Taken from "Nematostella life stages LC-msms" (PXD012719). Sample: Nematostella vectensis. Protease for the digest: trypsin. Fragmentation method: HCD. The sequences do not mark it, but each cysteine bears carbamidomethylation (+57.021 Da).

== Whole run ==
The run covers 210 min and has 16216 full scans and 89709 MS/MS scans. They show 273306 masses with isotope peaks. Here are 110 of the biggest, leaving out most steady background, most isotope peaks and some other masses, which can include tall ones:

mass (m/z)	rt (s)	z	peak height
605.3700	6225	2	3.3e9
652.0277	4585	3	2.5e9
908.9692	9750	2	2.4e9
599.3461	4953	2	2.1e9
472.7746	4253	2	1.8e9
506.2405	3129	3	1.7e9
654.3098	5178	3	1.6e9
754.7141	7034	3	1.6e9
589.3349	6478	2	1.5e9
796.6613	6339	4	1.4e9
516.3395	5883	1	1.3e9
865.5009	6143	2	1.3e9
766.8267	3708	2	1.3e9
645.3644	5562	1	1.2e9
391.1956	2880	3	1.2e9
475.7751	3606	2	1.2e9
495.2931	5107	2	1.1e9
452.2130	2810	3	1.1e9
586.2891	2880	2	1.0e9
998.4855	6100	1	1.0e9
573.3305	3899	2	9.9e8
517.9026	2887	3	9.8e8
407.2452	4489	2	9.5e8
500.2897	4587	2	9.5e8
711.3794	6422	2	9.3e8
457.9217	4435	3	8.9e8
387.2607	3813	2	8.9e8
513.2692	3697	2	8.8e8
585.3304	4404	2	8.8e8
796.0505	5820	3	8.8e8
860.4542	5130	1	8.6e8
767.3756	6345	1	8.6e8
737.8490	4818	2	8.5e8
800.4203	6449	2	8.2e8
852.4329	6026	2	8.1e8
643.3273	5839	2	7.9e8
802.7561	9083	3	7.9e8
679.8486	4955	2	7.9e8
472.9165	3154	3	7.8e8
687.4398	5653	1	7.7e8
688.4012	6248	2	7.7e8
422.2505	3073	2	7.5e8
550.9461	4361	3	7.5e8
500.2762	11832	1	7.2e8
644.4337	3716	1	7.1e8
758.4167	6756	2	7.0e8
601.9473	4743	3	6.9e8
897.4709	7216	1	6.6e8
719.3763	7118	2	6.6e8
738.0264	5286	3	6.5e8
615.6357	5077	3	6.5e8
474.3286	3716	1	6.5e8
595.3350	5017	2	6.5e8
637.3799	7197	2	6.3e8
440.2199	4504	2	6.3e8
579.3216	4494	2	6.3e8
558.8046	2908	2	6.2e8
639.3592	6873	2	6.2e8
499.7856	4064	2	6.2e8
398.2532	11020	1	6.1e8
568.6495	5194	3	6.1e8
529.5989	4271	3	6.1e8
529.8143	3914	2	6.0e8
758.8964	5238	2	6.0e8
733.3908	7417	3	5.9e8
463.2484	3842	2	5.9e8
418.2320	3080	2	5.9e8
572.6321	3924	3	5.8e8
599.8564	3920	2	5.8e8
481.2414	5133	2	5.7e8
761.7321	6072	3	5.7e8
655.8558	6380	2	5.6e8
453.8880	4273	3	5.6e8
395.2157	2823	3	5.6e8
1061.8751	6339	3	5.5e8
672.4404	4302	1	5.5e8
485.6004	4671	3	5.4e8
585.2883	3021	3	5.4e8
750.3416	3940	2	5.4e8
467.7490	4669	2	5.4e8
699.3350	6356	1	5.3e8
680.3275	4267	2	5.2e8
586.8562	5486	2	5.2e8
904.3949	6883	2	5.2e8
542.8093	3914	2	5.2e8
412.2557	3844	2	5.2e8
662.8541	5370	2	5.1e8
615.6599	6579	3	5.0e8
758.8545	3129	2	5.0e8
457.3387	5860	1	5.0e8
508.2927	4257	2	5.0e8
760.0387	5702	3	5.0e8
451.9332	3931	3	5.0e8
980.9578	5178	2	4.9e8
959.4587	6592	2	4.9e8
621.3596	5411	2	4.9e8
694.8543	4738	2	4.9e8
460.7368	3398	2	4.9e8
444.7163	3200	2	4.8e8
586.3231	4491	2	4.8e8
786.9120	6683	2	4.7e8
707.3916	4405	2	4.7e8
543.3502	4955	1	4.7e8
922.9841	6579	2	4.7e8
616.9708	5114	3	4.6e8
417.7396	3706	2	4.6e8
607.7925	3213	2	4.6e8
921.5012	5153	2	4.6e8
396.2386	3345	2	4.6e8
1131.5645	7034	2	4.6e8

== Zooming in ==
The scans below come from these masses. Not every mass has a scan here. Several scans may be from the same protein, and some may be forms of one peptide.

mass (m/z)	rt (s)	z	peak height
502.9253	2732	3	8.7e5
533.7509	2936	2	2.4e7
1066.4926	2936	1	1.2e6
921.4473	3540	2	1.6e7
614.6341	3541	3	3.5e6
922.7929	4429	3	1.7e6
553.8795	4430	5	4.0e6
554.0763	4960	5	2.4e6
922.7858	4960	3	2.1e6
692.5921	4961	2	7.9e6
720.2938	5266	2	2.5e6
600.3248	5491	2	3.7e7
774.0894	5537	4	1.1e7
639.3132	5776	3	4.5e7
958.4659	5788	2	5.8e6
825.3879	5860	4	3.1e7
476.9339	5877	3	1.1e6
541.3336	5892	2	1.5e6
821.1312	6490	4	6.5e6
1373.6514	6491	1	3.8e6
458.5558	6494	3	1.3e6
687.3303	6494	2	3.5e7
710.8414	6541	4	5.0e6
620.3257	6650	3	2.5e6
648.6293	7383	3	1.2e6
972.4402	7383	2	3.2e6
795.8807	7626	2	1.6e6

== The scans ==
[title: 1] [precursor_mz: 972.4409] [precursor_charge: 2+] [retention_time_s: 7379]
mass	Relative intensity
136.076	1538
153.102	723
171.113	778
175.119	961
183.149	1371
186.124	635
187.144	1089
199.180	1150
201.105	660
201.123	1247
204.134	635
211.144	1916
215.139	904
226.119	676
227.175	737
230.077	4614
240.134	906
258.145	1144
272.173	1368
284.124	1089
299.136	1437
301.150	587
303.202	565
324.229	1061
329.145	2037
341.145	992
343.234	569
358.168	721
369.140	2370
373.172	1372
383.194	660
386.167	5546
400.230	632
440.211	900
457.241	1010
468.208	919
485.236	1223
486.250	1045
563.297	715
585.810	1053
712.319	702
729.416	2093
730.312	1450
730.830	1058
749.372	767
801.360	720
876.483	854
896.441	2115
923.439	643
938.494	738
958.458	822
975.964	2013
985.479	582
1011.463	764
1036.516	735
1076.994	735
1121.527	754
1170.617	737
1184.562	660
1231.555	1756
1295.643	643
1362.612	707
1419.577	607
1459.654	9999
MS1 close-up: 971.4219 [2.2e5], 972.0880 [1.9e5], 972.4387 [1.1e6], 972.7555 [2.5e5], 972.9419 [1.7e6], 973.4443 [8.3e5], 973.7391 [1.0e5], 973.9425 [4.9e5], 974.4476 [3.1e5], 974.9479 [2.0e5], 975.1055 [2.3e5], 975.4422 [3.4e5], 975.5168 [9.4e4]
Annotated peaks:
175.12	y1
272.17	y2
400.23	y3
563.30	y4
749.37	y5
896.44	y6
1011.46	y7
1231.56	y9
1459.65	y11
230.08	b2
329.15	b3
386.17	b4
485.24	b5
369.14	b4-17
468.21	b5-17
301.15	a3
457.24	a5
226.12	internal-QP
136.08	immonium Y
Top candidate: DNVGVPMGYDFWYQPR 99%

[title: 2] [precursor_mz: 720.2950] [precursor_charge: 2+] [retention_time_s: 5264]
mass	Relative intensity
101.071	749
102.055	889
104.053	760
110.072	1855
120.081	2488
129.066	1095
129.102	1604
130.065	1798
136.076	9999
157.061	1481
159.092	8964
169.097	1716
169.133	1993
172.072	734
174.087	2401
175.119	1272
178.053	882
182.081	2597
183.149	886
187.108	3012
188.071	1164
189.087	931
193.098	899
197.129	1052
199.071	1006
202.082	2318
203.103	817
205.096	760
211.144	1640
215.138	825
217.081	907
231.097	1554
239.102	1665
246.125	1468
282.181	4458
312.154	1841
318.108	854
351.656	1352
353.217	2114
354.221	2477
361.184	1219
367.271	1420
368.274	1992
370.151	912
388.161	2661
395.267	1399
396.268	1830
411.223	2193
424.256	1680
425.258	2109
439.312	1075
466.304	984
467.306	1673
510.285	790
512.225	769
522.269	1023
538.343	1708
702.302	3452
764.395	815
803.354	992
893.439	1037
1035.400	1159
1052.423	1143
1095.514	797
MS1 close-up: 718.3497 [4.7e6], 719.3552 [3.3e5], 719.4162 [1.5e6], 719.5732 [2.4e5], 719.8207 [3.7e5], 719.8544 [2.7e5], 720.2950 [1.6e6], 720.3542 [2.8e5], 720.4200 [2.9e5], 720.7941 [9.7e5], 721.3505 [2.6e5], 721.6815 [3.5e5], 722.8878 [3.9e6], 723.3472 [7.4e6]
Annotated peaks:
182.08	y1
239.10	y2
1052.42	y9
202.08	b2
388.16	b3
1035.40	y9-17
370.15	b3-18
174.09	a2
512.23	internal-WSTH
104.05	immonium M
110.07	immonium H
136.08	immonium Y
159.09	immonium W
Top candidate: NSWSTHWGMNGY 50% / anything else 50%

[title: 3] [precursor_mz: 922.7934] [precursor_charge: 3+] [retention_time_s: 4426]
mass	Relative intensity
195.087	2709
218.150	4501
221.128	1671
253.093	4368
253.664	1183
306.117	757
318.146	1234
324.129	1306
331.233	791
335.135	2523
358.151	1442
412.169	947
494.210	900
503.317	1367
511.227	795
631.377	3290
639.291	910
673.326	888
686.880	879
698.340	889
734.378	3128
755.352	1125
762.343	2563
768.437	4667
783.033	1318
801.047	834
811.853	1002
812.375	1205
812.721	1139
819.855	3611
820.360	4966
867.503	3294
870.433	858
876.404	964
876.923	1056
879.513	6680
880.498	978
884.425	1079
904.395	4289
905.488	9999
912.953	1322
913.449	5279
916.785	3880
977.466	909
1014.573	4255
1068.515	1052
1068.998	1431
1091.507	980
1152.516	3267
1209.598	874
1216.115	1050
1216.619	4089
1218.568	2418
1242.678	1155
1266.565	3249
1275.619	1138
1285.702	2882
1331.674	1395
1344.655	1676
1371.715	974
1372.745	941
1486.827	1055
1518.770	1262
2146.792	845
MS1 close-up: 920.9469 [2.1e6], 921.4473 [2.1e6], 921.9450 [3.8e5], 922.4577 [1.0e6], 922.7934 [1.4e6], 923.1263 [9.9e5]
Annotated peaks:
218.15	y2
331.23	y3
503.32	y5
631.38	y6
768.44	y7
867.50	y8
1014.57	y9
1242.68	y11
1371.72	y12
1216.12	y21^2
335.14	b3
1152.52	b10
1266.57	b11
762.34	b13^2
819.86	b14^2
876.40	b15^2
913.45	y16-18^2
916.79	p-17^3
820.36	b14^2 13C
1216.62	y21^2 13C
Top candidate: NGYGFINRDDNKEDIFVHQTAIAK as its M+1 isotope 99%

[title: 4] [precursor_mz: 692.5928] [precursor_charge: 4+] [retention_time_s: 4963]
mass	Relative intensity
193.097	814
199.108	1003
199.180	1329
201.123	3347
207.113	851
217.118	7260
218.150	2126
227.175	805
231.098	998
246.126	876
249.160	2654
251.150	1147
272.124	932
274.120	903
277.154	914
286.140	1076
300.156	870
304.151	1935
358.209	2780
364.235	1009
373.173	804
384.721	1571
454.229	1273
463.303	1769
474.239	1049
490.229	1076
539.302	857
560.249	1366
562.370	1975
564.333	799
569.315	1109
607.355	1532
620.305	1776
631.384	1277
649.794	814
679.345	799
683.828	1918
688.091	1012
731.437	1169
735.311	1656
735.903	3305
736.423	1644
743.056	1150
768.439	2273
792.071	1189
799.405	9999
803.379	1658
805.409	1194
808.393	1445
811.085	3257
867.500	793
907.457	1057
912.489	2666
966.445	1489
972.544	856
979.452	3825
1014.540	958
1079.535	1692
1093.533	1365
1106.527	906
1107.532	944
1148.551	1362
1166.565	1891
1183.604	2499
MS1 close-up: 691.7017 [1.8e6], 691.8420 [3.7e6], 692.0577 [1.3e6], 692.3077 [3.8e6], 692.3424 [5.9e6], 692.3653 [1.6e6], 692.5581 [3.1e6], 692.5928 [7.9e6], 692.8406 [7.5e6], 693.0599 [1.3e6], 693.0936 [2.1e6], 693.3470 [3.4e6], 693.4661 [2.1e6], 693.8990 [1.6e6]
Annotated peaks:
218.15	y2
631.38	y6
768.44	y7
384.72	y7^2
867.50	y8
564.33	y10^2
743.06	y19^3
792.07	y20^3
811.09	y21^3
201.12	y2-17
688.09	p-17^4
Top candidate: N[Deamidated]GYGFINRDDNKEDIFVHQTAIAK as its M+1 isotope 65% / NGYGFINRDDN[Deamidated]KEDIFVHQTAIAK as its M+1 isotope 10% / NGYGFIN[Deamidated]RDDNKEDIFVHQTAIAK as its M+1 isotope 5% / anything else 20%

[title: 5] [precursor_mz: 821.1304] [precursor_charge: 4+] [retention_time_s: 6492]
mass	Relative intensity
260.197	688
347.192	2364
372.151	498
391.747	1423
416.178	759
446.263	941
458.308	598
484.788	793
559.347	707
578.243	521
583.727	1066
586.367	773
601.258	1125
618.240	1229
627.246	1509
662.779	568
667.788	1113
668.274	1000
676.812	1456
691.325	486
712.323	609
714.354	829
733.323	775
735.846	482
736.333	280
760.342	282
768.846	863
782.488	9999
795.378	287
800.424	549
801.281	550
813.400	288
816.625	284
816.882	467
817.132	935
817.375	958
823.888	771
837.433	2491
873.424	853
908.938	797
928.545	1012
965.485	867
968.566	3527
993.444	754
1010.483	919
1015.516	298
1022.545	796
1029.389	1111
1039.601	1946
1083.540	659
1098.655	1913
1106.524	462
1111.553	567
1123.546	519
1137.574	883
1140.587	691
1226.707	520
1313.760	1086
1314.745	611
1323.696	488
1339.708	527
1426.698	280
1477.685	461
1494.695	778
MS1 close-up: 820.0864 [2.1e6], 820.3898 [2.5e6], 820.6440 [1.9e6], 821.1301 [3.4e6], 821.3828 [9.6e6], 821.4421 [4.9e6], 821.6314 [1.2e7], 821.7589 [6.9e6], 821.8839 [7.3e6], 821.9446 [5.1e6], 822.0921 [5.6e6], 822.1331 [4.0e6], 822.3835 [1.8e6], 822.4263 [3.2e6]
Annotated peaks:
260.20	y2
837.43	y6
1022.55	y8
1137.57	y9
1426.70	y12
795.38	y13^2
823.89	y14^2
873.42	y15^2
908.94	y16^2
965.49	y17^2
801.28	b7
1029.39	b9
583.73	b10^2
627.25	b11^2
733.32	b13^2
768.85	b14^2
618.24	b11-18^2
668.27	b12-17^2
816.63	p-18^4
816.88	p-17^4
578.24	internal-PYWM
691.33	internal-PYWMI
817.13	p-17^4 13C
817.38	p-17^4 13C2
Top candidate: CGNKN[Ammonia-loss]EDLDHSVLAVGYGTMDGKPYWMIK 35% / CGN[Ammonia-loss]KNEDLDHSVLAVGYGTMDGKPYWMIK 35% / anything else 30%
These differ only in where the modification sits.

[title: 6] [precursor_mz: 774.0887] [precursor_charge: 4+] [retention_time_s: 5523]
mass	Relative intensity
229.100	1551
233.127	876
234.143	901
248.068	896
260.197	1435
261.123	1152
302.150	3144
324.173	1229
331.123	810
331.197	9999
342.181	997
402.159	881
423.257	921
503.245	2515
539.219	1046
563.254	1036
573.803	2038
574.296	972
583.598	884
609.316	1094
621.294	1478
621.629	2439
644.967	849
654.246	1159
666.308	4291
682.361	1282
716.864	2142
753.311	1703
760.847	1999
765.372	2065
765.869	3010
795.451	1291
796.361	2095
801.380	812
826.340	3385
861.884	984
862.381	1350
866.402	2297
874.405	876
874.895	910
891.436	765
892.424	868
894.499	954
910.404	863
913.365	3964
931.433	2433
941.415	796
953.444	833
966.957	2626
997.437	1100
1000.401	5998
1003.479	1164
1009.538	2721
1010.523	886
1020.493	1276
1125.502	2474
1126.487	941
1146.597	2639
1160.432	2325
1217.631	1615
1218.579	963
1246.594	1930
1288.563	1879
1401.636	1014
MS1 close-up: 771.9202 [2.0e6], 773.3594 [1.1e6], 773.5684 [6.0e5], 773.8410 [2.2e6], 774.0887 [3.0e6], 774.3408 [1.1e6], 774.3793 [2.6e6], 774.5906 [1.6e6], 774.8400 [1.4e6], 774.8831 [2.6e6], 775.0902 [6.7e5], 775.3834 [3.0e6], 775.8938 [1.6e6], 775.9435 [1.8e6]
Annotated peaks:
234.14	y2
331.20	y3
503.25	y5
666.31	y6
826.34	y7
913.37	y8
1000.40	y9
1160.43	y10
342.18	b3
874.41	b15^2
931.43	b16^2
621.29	b16^3
966.96	b17^2
644.97	b17^3
324.17	b3-18
1125.50	b20-17^2
229.10	internal-PM
233.13	internal-PY-28
248.07	internal-CS
261.12	internal-PY
621.63	b16^3 13C
Top candidate: LPMPYIGDELHHTGWNACSSCYGDPSK as its M+1 isotope 90%

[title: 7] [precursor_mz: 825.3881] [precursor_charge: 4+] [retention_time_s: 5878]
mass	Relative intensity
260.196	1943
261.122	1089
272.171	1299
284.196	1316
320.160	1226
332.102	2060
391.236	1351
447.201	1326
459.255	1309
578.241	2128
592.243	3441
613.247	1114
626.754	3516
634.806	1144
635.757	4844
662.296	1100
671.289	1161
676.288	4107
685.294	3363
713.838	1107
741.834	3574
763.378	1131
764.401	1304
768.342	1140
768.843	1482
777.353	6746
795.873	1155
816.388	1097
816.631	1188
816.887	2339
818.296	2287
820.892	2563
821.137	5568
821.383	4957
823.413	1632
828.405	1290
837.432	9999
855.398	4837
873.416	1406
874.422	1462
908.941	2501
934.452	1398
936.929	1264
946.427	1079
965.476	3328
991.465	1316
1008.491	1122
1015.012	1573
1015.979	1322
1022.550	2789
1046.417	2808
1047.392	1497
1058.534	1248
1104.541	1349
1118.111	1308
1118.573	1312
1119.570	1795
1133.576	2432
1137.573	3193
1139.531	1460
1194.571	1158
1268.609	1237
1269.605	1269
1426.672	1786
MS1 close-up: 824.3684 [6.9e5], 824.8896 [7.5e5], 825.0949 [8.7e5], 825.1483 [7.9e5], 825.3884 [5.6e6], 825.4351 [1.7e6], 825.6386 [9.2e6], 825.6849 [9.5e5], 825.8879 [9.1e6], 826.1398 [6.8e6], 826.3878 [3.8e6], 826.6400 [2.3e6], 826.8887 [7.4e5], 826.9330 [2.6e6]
Annotated peaks:
260.20	y2
391.24	y3
837.43	y6
1022.55	y8
1137.57	y9
1268.61	y10
634.81	y10^2
1426.67	y12
713.84	y12^2
873.42	y15^2
908.94	y16^2
965.48	y17^2
1015.01	y18^2
1058.53	y19^2
332.10	b3
818.30	b7
1046.42	b9
592.24	b10^2
635.76	b11^2
685.29	b12^2
741.83	b13^2
777.35	b14^2
855.40	b16^2
936.93	b17^2
1015.98	b19^2
821.38	b23^3
1119.57	y9-18
626.75	b11-18^2
676.29	b12-18^2
768.34	b14-18^2
768.84	b14-17^2
820.89	p-18^4
821.14	p-17^4
261.12	internal-PY
284.20	internal-VLA
320.16	internal-VGY
447.20	internal-PYW
578.24	internal-PYWM
1269.61	y10 13C
Top candidate: CGNKNEDLDHSVLAVGYGTMDGKPYWMIK 99%

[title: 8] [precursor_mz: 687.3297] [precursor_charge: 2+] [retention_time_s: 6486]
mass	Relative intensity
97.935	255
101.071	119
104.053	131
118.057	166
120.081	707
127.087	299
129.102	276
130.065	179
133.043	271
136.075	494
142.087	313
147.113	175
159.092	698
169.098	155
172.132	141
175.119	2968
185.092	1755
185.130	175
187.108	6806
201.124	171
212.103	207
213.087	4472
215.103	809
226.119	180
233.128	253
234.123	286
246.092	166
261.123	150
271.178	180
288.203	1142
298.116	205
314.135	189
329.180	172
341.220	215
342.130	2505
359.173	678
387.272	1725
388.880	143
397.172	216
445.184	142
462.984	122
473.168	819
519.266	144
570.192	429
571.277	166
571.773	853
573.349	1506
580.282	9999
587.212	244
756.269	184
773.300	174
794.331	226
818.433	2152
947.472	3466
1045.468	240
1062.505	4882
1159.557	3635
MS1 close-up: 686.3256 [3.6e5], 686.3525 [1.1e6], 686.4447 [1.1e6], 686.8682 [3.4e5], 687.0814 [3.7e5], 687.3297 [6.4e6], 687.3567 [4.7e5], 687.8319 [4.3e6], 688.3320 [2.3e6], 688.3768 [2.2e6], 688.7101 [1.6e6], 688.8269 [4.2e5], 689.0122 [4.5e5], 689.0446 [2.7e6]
Annotated peaks:
175.12	y1
288.20	y2
387.27	y3
573.35	y4
818.43	y6
947.47	y7
1062.51	y8
1159.56	y9
580.28	y9^2
215.10	b2
271.18	y2-17
1045.47	y8-17
571.28	y9-18^2
571.77	y9-17^2
187.11	a2
185.09	internal-PD-28
213.09	internal-PD
246.09	internal-MN
342.13	internal-PDE
473.17	internal-PDEM
587.21	internal-PDEMN
104.05	immonium M
159.09	immonium W
Top candidate: DVPDEMNWVIR 99%

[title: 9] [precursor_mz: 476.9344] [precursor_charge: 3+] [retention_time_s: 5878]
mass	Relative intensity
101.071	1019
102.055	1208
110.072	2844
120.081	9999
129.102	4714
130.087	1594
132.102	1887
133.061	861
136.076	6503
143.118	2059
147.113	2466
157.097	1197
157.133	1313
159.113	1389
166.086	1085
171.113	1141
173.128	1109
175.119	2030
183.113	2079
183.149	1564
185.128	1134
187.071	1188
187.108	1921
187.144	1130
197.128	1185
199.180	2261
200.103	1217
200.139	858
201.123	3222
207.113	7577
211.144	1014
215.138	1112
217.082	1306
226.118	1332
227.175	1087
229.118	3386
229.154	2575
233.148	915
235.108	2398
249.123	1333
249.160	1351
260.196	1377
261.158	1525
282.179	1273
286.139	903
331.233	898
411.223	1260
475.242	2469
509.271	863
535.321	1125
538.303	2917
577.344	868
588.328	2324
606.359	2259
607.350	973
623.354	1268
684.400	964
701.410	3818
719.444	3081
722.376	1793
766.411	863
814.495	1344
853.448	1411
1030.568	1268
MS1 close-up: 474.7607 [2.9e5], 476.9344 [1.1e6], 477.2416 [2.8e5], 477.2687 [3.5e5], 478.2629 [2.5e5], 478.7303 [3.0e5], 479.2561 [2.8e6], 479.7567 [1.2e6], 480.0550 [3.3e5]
Annotated peaks:
175.12	y1
475.24	y3
588.33	y4
701.41	y5
814.50	y6
1030.57	y8
229.12	b2
201.12	a2
286.14	internal-DAV
110.07	immonium H
136.08	immonium Y
Top candidate: LDAVDTILLYHR 99%

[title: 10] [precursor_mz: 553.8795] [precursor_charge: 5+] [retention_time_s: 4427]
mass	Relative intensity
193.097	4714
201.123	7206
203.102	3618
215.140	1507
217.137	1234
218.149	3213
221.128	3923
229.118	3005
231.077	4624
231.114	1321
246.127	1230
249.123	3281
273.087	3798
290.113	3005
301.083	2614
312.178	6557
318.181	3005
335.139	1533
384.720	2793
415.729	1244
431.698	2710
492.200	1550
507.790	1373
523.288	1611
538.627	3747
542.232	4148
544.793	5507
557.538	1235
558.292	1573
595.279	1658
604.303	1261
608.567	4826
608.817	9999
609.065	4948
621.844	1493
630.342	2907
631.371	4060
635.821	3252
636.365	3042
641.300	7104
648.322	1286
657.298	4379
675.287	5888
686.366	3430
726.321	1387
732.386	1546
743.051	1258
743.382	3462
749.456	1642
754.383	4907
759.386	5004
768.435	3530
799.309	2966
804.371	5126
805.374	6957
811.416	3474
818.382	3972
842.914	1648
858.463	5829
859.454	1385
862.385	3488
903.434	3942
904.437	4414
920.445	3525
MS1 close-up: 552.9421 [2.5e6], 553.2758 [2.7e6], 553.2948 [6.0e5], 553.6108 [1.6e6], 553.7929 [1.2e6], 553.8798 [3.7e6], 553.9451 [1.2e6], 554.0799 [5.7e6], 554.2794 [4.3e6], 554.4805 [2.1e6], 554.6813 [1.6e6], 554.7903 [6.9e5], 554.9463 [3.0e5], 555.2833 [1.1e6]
Annotated peaks:
218.15	y2
631.37	y6
768.44	y7
384.72	y7^2
507.79	y9^2
621.84	y11^2
686.37	y12^2
538.63	y14^3
743.05	y19^3
335.14	b3
201.12	y2-17
904.44	b8-18
Top candidate: NGYGFINRDDNKEDIFVHQTAIAK 90%

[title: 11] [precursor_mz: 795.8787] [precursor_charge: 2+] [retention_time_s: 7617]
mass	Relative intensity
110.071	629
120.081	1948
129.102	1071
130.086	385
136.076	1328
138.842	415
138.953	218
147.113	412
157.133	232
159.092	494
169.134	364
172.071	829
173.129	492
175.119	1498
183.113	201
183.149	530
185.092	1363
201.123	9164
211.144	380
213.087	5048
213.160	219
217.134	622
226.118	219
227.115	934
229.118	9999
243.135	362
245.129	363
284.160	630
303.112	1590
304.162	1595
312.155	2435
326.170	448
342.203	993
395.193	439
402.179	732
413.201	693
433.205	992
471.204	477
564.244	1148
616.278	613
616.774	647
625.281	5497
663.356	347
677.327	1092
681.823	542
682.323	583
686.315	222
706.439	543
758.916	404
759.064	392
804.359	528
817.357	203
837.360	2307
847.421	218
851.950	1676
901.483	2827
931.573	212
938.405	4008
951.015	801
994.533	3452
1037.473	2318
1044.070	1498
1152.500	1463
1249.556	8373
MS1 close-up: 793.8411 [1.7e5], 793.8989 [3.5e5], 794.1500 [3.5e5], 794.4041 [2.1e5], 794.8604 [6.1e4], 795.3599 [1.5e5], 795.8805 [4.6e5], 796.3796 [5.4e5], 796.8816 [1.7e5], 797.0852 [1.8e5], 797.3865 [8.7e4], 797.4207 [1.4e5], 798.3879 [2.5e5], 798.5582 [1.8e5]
Annotated peaks:
175.12	y1
304.16	y2
433.21	y3
564.24	y4
677.33	y5
837.36	y6
938.41	y7
1037.47	y8
1152.50	y9
1249.56	y10
625.28	y10^2
681.82	y11^2
229.12	b2
342.20	b3
616.28	y10-18^2
616.77	y10-17^2
201.12	a2
183.15	internal-LP-28
185.09	internal-PD-28
211.14	internal-LP
213.09	internal-PD
245.13	internal-LM
312.16	internal-PDV
326.17	internal-LPD
413.20	internal-PDVT
686.32	internal-PDVTCL
682.32	y11^2 13C
Top candidate: DLLPDVTCLMEER 99%

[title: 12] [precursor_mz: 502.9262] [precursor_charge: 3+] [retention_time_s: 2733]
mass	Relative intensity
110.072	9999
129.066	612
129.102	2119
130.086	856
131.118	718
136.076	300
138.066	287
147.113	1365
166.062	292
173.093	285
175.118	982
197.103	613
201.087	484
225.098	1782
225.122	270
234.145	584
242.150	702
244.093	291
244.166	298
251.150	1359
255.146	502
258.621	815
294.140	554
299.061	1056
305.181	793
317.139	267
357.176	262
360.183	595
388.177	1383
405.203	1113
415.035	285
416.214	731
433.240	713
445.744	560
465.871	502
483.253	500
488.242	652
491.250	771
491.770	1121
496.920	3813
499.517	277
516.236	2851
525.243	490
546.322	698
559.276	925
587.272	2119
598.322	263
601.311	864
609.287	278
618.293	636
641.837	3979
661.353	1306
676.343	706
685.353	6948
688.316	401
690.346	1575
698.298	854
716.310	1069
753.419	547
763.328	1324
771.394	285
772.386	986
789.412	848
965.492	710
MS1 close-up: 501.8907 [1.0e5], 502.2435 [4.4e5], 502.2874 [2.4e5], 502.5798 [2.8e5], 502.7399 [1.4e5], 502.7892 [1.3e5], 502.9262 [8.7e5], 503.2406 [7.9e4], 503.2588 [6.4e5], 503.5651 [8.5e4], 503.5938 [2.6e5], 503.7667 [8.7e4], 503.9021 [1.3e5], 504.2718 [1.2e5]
Annotated peaks:
175.12	y1
601.31	y5
491.77	y9^2
598.32	y11^2
641.84	y12^2
685.35	y13^2
225.10	b2
525.24	b5
618.29	b12^2
255.15	y2-17
965.49	y9-17
483.25	y9-17^2
676.34	y13-18^2
609.29	b12-18^2
197.10	a2
496.92	p-18^3
129.07	internal-AG
110.07	immonium H
Top candidate: HSSNVPAGRPMTPR 99%

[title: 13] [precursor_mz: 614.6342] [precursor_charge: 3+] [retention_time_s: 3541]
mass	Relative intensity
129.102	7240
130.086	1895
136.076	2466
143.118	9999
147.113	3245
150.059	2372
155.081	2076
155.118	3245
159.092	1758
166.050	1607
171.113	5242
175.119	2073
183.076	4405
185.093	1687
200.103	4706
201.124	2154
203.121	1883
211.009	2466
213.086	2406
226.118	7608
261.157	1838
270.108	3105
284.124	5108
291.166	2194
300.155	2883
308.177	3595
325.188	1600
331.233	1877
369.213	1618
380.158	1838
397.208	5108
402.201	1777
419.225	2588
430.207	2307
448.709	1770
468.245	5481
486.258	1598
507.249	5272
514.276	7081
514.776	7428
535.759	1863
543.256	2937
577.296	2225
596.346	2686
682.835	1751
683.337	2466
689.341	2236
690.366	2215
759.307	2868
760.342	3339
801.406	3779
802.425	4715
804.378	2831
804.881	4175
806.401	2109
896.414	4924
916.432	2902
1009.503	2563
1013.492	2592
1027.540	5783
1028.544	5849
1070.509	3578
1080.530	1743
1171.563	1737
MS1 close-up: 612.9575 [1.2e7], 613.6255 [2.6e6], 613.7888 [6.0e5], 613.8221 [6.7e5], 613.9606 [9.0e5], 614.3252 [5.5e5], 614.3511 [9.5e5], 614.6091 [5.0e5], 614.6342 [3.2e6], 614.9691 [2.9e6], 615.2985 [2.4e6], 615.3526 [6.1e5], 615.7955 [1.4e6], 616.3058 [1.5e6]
Annotated peaks:
147.11	y1
291.17	y3
419.23	y4
308.18	y6^2
801.41	y8
916.43	y9
1013.49	y10
507.25	y10^2
1070.51	y11
535.76	y11^2
1171.56	y12
171.11	b2
300.16	b3
129.10	y1-18
130.09	y1-17
402.20	y4-17
143.12	a2
270.11	internal-GPD
284.12	internal-GEP
325.19	internal-PVQ
Top candidate: GLEASNVTGPDGEPVQGSK 99%

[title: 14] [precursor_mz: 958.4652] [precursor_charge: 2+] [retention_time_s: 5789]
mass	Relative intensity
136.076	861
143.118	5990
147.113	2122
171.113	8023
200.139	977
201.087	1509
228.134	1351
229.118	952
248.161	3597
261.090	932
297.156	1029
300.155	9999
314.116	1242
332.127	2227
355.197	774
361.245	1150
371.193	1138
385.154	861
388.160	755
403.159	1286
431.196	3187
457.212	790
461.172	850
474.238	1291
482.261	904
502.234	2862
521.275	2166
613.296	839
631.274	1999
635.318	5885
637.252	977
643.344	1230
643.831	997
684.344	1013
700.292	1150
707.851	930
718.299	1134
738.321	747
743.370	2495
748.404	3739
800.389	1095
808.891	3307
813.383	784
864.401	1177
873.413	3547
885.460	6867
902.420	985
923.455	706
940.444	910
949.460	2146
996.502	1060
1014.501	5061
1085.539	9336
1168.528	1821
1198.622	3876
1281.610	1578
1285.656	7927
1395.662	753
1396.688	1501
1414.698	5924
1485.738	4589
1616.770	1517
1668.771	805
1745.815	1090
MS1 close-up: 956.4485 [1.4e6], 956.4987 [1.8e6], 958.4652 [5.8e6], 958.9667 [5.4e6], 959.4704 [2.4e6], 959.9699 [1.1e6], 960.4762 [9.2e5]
Annotated peaks:
147.11	y1
248.16	y2
361.25	y3
521.28	y4
635.32	y5
748.40	y6
885.46	y7
1014.50	y8
1085.54	y9
1198.62	y10
1285.66	y11
1414.70	y12
707.85	y12^2
1485.74	y13
743.37	y13^2
1616.77	y14
808.89	y14^2
1745.82	y15
873.41	y15^2
171.11	b2
300.16	b3
431.20	b4
502.23	b5
631.27	b6
902.42	b9
1168.53	b11
1281.61	b12
1395.66	b13
1668.77	b15
996.50	y8-18
1396.69	y12-18
864.40	y15-18^2
700.29	b7-18
813.38	b8-18
143.12	a2
474.24	a5
949.46	p-18^2
200.14	internal-IN-28
201.09	internal-AE
228.13	internal-IN
229.12	internal-VE
261.09	internal-EM
314.12	internal-EMA-18
332.13	internal-EMA
461.17	internal-EMAE
Top candidate: AVEMAESLAEHINCLTK 99%

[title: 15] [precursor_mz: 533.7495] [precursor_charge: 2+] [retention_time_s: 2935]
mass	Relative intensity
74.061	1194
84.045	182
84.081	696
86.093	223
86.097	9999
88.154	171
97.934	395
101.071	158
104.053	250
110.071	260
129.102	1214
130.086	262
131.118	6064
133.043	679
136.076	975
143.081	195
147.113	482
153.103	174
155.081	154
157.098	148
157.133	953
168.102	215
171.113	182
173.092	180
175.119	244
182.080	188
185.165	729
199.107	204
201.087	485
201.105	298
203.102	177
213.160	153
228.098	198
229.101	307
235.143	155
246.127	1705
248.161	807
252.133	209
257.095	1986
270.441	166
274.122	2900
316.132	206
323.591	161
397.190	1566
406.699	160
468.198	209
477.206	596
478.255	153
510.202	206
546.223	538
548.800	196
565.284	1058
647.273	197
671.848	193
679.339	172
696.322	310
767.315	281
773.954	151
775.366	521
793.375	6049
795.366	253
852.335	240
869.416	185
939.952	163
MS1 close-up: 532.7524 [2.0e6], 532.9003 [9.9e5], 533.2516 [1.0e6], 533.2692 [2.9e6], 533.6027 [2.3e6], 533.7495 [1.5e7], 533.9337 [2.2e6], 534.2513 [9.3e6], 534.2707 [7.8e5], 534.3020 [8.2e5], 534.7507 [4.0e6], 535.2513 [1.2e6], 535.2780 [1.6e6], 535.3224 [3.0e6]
Annotated peaks:
147.11	y1
248.16	y2
478.26	y4
565.28	y5
696.32	y6
793.38	y7
397.19	y7^2
477.21	y8^2
274.12	b2
129.10	y1-18
130.09	y1-17
775.37	y7-18
468.20	y8-18^2
246.13	a2
201.11	internal-PM-28
229.10	internal-PM
316.13	internal-PMS
546.22	internal-PMSTE
647.27	internal-PMSTET
74.06	immonium T
84.05	immonium E-18
84.08	immonium K-17
86.10	immonium L/I
104.05	immonium M
133.04	immonium C(cam)
Top candidate: ICPMSTETK 99%

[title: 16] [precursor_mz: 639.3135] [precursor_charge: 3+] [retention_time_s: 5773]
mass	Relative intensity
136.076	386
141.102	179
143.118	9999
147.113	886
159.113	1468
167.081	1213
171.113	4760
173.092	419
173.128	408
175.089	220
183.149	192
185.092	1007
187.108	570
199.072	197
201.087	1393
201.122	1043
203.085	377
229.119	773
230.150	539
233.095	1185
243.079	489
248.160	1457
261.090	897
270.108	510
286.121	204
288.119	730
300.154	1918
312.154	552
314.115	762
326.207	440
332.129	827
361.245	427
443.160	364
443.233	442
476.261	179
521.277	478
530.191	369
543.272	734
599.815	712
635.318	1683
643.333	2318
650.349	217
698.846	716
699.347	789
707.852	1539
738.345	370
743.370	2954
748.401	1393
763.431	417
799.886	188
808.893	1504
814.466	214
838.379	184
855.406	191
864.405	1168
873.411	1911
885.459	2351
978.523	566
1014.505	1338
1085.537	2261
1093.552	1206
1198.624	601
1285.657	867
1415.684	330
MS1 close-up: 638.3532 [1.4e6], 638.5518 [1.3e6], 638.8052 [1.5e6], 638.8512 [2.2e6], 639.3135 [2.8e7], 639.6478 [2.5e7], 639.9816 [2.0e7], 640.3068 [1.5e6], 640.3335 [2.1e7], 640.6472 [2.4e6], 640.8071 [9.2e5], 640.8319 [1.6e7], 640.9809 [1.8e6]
Same neutral mass as scan 14, in a different charge state and at about the same time. Shared peaks include that scan's y8, y9, y10, y11, y12^2, y13^2, y14^2 and y15^2.
Annotated peaks:
147.11	y1
248.16	y2
361.25	y3
521.28	y4
635.32	y5
748.40	y6
885.46	y7
443.23	y7^2
1014.51	y8
1085.54	y9
543.27	y9^2
1198.62	y10
599.82	y10^2
1285.66	y11
643.33	y11^2
707.85	y12^2
743.37	y13^2
808.89	y14^2
873.41	y15^2
171.11	b2
300.15	b3
230.15	y2-18
698.85	y12-18^2
799.89	y14-18^2
864.41	y15-18^2
143.12	a2
173.09	internal-AE-28
173.13	internal-SL-28
175.09	internal-MA-28
201.09	internal-AE
201.12	internal-SL
203.09	internal-MA
229.12	internal-VE
233.10	internal-EM-28
243.08	internal-EM-18
261.09	internal-EM
270.11	internal-AES-18
288.12	internal-AES
314.12	internal-EMA-18
332.13	internal-EMA
699.35	y12-18^2 13C
Top candidate: AVEMAESLAEHINCLTK 99%

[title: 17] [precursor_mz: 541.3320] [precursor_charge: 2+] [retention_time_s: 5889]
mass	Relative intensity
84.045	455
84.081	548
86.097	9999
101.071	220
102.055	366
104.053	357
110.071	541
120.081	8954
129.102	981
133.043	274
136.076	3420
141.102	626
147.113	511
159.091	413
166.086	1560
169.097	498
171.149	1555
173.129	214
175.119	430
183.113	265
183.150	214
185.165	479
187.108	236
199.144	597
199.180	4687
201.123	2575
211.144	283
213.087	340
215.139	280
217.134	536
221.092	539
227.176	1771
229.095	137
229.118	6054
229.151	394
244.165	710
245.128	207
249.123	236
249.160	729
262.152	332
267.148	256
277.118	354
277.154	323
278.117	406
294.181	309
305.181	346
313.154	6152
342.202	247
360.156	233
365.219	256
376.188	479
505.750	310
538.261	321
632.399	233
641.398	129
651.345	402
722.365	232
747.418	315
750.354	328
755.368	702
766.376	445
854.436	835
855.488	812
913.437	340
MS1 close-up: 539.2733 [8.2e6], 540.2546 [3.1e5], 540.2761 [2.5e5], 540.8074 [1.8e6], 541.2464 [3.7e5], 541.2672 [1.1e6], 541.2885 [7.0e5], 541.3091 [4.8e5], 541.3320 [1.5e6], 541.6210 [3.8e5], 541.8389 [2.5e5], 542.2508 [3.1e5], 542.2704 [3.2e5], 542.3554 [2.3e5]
Annotated peaks: no ion series assigned
Top candidate: unknown

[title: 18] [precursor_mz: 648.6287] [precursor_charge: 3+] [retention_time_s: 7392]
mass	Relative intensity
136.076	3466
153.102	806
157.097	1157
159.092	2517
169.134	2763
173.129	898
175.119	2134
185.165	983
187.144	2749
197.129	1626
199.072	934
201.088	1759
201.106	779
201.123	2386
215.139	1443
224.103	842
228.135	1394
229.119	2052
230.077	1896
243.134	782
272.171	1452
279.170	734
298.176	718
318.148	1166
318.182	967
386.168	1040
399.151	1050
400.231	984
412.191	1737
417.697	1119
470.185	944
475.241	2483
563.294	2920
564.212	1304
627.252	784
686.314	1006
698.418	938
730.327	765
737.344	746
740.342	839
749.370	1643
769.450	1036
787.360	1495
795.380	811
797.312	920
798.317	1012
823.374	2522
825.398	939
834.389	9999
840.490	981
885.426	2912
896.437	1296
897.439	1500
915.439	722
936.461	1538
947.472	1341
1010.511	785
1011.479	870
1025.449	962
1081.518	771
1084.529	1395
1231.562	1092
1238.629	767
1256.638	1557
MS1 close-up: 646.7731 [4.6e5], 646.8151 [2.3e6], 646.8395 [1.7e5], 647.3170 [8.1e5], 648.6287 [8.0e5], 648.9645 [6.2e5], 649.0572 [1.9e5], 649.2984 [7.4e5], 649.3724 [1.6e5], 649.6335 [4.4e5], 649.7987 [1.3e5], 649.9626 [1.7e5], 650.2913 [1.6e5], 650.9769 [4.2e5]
Same neutral mass as scan 1, in a different charge state and at about the same time. Recurring here: that scan's y1, y2, y3, y4, y5, y6, y7 and y9.
Annotated peaks:
175.12	y1
272.17	y2
400.23	y3
563.29	y4
749.37	y5
896.44	y6
1011.48	y7
1231.56	y9
730.33	y11^2
230.08	b2
386.17	b4
564.21	internal-PMGYD
136.08	immonium Y
159.09	immonium W
Top candidate: DNVGVPMGYDFWYQPR 99%

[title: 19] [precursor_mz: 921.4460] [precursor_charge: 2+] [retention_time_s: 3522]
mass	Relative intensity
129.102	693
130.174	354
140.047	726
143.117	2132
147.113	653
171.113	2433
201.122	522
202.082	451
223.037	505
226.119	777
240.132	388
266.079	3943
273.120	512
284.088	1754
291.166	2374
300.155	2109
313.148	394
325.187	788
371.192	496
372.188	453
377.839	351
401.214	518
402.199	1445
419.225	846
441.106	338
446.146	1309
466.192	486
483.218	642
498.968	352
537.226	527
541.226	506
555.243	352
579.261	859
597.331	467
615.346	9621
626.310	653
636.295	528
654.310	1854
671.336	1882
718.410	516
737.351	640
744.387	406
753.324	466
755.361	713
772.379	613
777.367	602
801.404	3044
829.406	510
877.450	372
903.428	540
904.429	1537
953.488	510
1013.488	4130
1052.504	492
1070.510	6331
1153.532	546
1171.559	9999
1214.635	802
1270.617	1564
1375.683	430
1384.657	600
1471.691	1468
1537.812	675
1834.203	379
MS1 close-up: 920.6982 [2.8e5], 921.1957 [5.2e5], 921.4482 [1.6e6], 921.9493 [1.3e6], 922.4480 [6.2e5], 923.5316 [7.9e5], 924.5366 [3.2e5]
The same neutral mass as scan 13, at another charge and at about the same time. The peaks in common include that scan's b3, y1, y3, y4, y8, y10, y11 and y12.
Annotated peaks:
147.11	y1
291.17	y3
419.23	y4
615.35	y6
744.39	y7
801.40	y8
1013.49	y10
1070.51	y11
1171.56	y12
1270.62	y13
1384.66	y14
1471.69	y15
171.11	b2
300.16	b3
371.19	b4
671.34	b7
772.38	b8
829.41	b9
129.10	y1-18
401.21	y4-18
402.20	y4-17
597.33	y6-18
1052.50	y11-18
555.24	b6-17
654.31	b7-17
755.36	b8-17
143.12	a2
201.12	internal-VT
202.08	internal-SN
273.12	internal-ASN
325.19	internal-PVQ
372.19	internal-ASNV
Top candidate: GLEASNVTGPDGEPVQGSK 99%

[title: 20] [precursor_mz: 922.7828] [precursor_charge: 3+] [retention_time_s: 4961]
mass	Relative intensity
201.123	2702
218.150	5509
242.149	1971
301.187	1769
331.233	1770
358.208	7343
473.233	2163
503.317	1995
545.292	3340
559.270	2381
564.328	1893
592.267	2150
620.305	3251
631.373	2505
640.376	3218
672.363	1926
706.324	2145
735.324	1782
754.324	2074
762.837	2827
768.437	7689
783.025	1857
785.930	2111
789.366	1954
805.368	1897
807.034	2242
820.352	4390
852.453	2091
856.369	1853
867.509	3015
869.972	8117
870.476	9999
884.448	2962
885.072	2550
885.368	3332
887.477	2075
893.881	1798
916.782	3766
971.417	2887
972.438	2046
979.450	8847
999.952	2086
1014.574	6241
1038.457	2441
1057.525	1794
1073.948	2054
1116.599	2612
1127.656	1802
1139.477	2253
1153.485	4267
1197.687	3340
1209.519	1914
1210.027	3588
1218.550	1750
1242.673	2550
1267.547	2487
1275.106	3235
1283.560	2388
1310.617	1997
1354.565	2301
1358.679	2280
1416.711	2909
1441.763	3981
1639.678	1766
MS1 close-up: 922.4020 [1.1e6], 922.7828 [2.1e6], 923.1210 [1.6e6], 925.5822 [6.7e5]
Compared with scan 10, this peptide measures about 0.97 Da heavier. Shared peaks include scan 10's y2, y6 and y7.
Annotated peaks:
218.15	y2
331.23	y3
503.32	y5
631.37	y6
768.44	y7
867.51	y8
1014.57	y9
1127.66	y10
564.33	y10^2
1242.67	y11
1057.53	y18^2
884.45	y23^3
1038.46	b9
1153.49	b10
1267.55	b11
762.84	b13^2
1639.68	b14
820.35	b14^2
999.95	b17^2
1218.55	b21^2
1275.11	b22^2
1310.62	b23^2
201.12	y2-17
754.32	b13-17^2
1210.03	b21-17^2
916.78	p-18^3
Top candidate: N[Deamidated]GYGFINRDDNKEDIFVHQTAIAK 85% / anything else 15%

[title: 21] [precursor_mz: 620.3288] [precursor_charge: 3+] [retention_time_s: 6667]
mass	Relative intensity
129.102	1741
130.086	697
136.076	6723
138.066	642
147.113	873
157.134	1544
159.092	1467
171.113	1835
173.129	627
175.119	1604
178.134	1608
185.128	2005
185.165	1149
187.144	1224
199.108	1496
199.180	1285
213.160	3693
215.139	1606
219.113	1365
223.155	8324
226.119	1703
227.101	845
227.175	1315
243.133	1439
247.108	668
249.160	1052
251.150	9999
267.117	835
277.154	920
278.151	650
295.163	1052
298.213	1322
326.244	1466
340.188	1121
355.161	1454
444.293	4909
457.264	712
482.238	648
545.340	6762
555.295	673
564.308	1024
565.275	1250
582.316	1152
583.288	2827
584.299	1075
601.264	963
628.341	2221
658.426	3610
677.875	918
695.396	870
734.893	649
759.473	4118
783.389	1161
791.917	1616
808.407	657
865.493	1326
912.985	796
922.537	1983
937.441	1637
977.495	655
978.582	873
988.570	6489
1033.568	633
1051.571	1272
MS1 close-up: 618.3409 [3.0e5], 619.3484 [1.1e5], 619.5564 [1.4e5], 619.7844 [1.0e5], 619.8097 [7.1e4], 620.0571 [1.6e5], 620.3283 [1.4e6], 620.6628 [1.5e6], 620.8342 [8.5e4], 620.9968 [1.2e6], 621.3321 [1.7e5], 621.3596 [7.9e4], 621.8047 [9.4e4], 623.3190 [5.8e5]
Annotated peaks:
175.12	y1
444.29	y4
545.34	y5
658.43	y6
759.47	y7
922.54	y8
1051.57	y9
199.11	b2
583.29	b5
808.41	b7
937.44	b8
1033.57	y9-18
278.15	b3-18
565.28	b5-18
171.11	a2
555.30	a5
355.16	internal-PQE
482.24	internal-PPTW
136.08	immonium Y
159.09	immonium W
Top candidate: TPPTWPQEYTLTGVLR 99%

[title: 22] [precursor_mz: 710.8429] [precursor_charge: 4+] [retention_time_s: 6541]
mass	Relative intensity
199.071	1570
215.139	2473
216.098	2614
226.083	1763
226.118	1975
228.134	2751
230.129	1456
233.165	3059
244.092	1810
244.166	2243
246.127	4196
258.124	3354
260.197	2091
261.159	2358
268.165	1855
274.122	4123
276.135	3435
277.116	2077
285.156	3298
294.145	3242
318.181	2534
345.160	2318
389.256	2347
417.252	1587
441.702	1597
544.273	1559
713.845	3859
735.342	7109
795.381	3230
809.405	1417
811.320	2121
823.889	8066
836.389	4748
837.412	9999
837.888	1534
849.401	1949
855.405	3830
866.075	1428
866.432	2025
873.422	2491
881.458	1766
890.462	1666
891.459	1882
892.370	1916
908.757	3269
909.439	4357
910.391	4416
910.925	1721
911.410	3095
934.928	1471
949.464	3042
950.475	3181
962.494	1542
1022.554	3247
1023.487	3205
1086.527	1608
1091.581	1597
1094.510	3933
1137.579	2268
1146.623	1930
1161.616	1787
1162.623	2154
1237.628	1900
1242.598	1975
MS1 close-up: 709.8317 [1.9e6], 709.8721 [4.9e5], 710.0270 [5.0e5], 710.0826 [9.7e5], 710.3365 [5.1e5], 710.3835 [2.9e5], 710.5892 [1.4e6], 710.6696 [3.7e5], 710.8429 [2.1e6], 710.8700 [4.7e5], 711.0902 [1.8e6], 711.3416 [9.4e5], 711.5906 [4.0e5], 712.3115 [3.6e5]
Annotated peaks:
260.20	y2
1022.55	y8
1137.58	y9
713.85	y12^2
795.38	y13^2
823.89	y14^2
873.42	y15^2
244.09	b2
811.32	b7
910.39	b8
1023.49	b9
1094.51	b10
226.08	b2-18
892.37	b8-18
216.10	a2
228.13	internal-AVG
Top candidate: NEDLDHSVLAVGYGTMDGKPYWMIK as its M+1 isotope 90%

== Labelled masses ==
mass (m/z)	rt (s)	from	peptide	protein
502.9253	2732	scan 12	HSSNVPAGRPMTPR	Alpha-type protein kinase domain-containing protein (A7SJY5)
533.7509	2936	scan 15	ICPMSTETK	Counting factor associated protein D (A7S4P4)
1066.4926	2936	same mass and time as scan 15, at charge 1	ICPMSTETK	Counting factor associated protein D (A7S4P4)
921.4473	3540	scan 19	GLEASNVTGPDGEPVQGSK	CSD domain-containing protein (A7S475)
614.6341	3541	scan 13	GLEASNVTGPDGEPVQGSK	CSD domain-containing protein (A7S475)
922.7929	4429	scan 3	NGYGFINRDDNKEDIFVHQTAIAK as its M+1 isotope	CSD domain-containing protein (A7S475)
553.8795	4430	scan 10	NGYGFINRDDNKEDIFVHQTAIAK	CSD domain-containing protein (A7S475)
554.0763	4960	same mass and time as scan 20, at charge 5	N[Deamidated]GYGFINRDDNKEDIFVHQTAIAK	CSD domain-containing protein (A7S475)
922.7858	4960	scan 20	N[Deamidated]GYGFINRDDNKEDIFVHQTAIAK	CSD domain-containing protein (A7S475)
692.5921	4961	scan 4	N[Deamidated]GYGFINRDDNKEDIFVHQTAIAK as its M+1 isotope (uncertain)	CSD domain-containing protein (A7S475)
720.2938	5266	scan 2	NSWSTHWGMNGY (only a guess)	Counting factor associated protein D (A7S4P4), if the peptide is right
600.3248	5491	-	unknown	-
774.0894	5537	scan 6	LPMPYIGDELHHTGWNACSSCYGDPSK as its M+1 isotope	Methanethiol oxidase (A7S5L3)
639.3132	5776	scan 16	AVEMAESLAEHINCLTK	Reticulon-like protein (A7SZV0)
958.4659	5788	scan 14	AVEMAESLAEHINCLTK	Reticulon-like protein (A7SZV0)
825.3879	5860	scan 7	CGNKNEDLDHSVLAVGYGTMDGKPYWMIK	Counting factor associated protein D (A7S4P4)
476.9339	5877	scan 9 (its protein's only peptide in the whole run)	LDAVDTILLYHR	E3 ubiquitin-protein ligase HECTD3 (A7S172) (rests on one peptide)
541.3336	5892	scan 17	unknown	-
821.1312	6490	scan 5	CGNKN[Ammonia-loss]EDLDHSVLAVGYGTMDGKPYWMIK (only a guess)	Counting factor associated protein D (A7S4P4), if the peptide is right
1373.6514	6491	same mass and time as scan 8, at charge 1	DVPDEMNWVIR	Counting factor associated protein D (A7S4P4)
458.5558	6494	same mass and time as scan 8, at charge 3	DVPDEMNWVIR	Counting factor associated protein D (A7S4P4)
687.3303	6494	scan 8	DVPDEMNWVIR	Counting factor associated protein D (A7S4P4)
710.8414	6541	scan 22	NEDLDHSVLAVGYGTMDGKPYWMIK as its M+1 isotope	Counting factor associated protein D (A7S4P4)
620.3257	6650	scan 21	TPPTWPQEYTLTGVLR	Counting factor associated protein D (A7S4P4)
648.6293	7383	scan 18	DNVGVPMGYDFWYQPR	Methanethiol oxidase (A7S5L3)
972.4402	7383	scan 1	DNVGVPMGYDFWYQPR	Methanethiol oxidase (A7S5L3)
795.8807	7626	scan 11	DLLPDVTCLMEER	CHAT domain-containing protein (A7SRJ7)

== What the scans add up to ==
- Scans 1, 6 and 18: 2 peptides of Methanethiol oxidase (NEMVEDRAFT_v1g105540, A7S5L3). These scans cover residues 57-83 and 174-189 of its 466 residues.
- Scans 3, 4, 10, 13, 19 and 20: 2 peptides of CSD domain-containing protein (NEMVEDRAFT_v1g104083, A7S475). These scans cover residues 19-42 and 68-86 of its 98 residues.
- Scans 7, 8, 15, 21 and 22: 5 peptides of Counting factor associated protein D (NEMVEDRAFT_v1g185623, A7S4P4). These scans cover residues 26-41, 88-96, 328-338 and 486-514 of its 548 residues. Scans 2 and 5 may belong here too.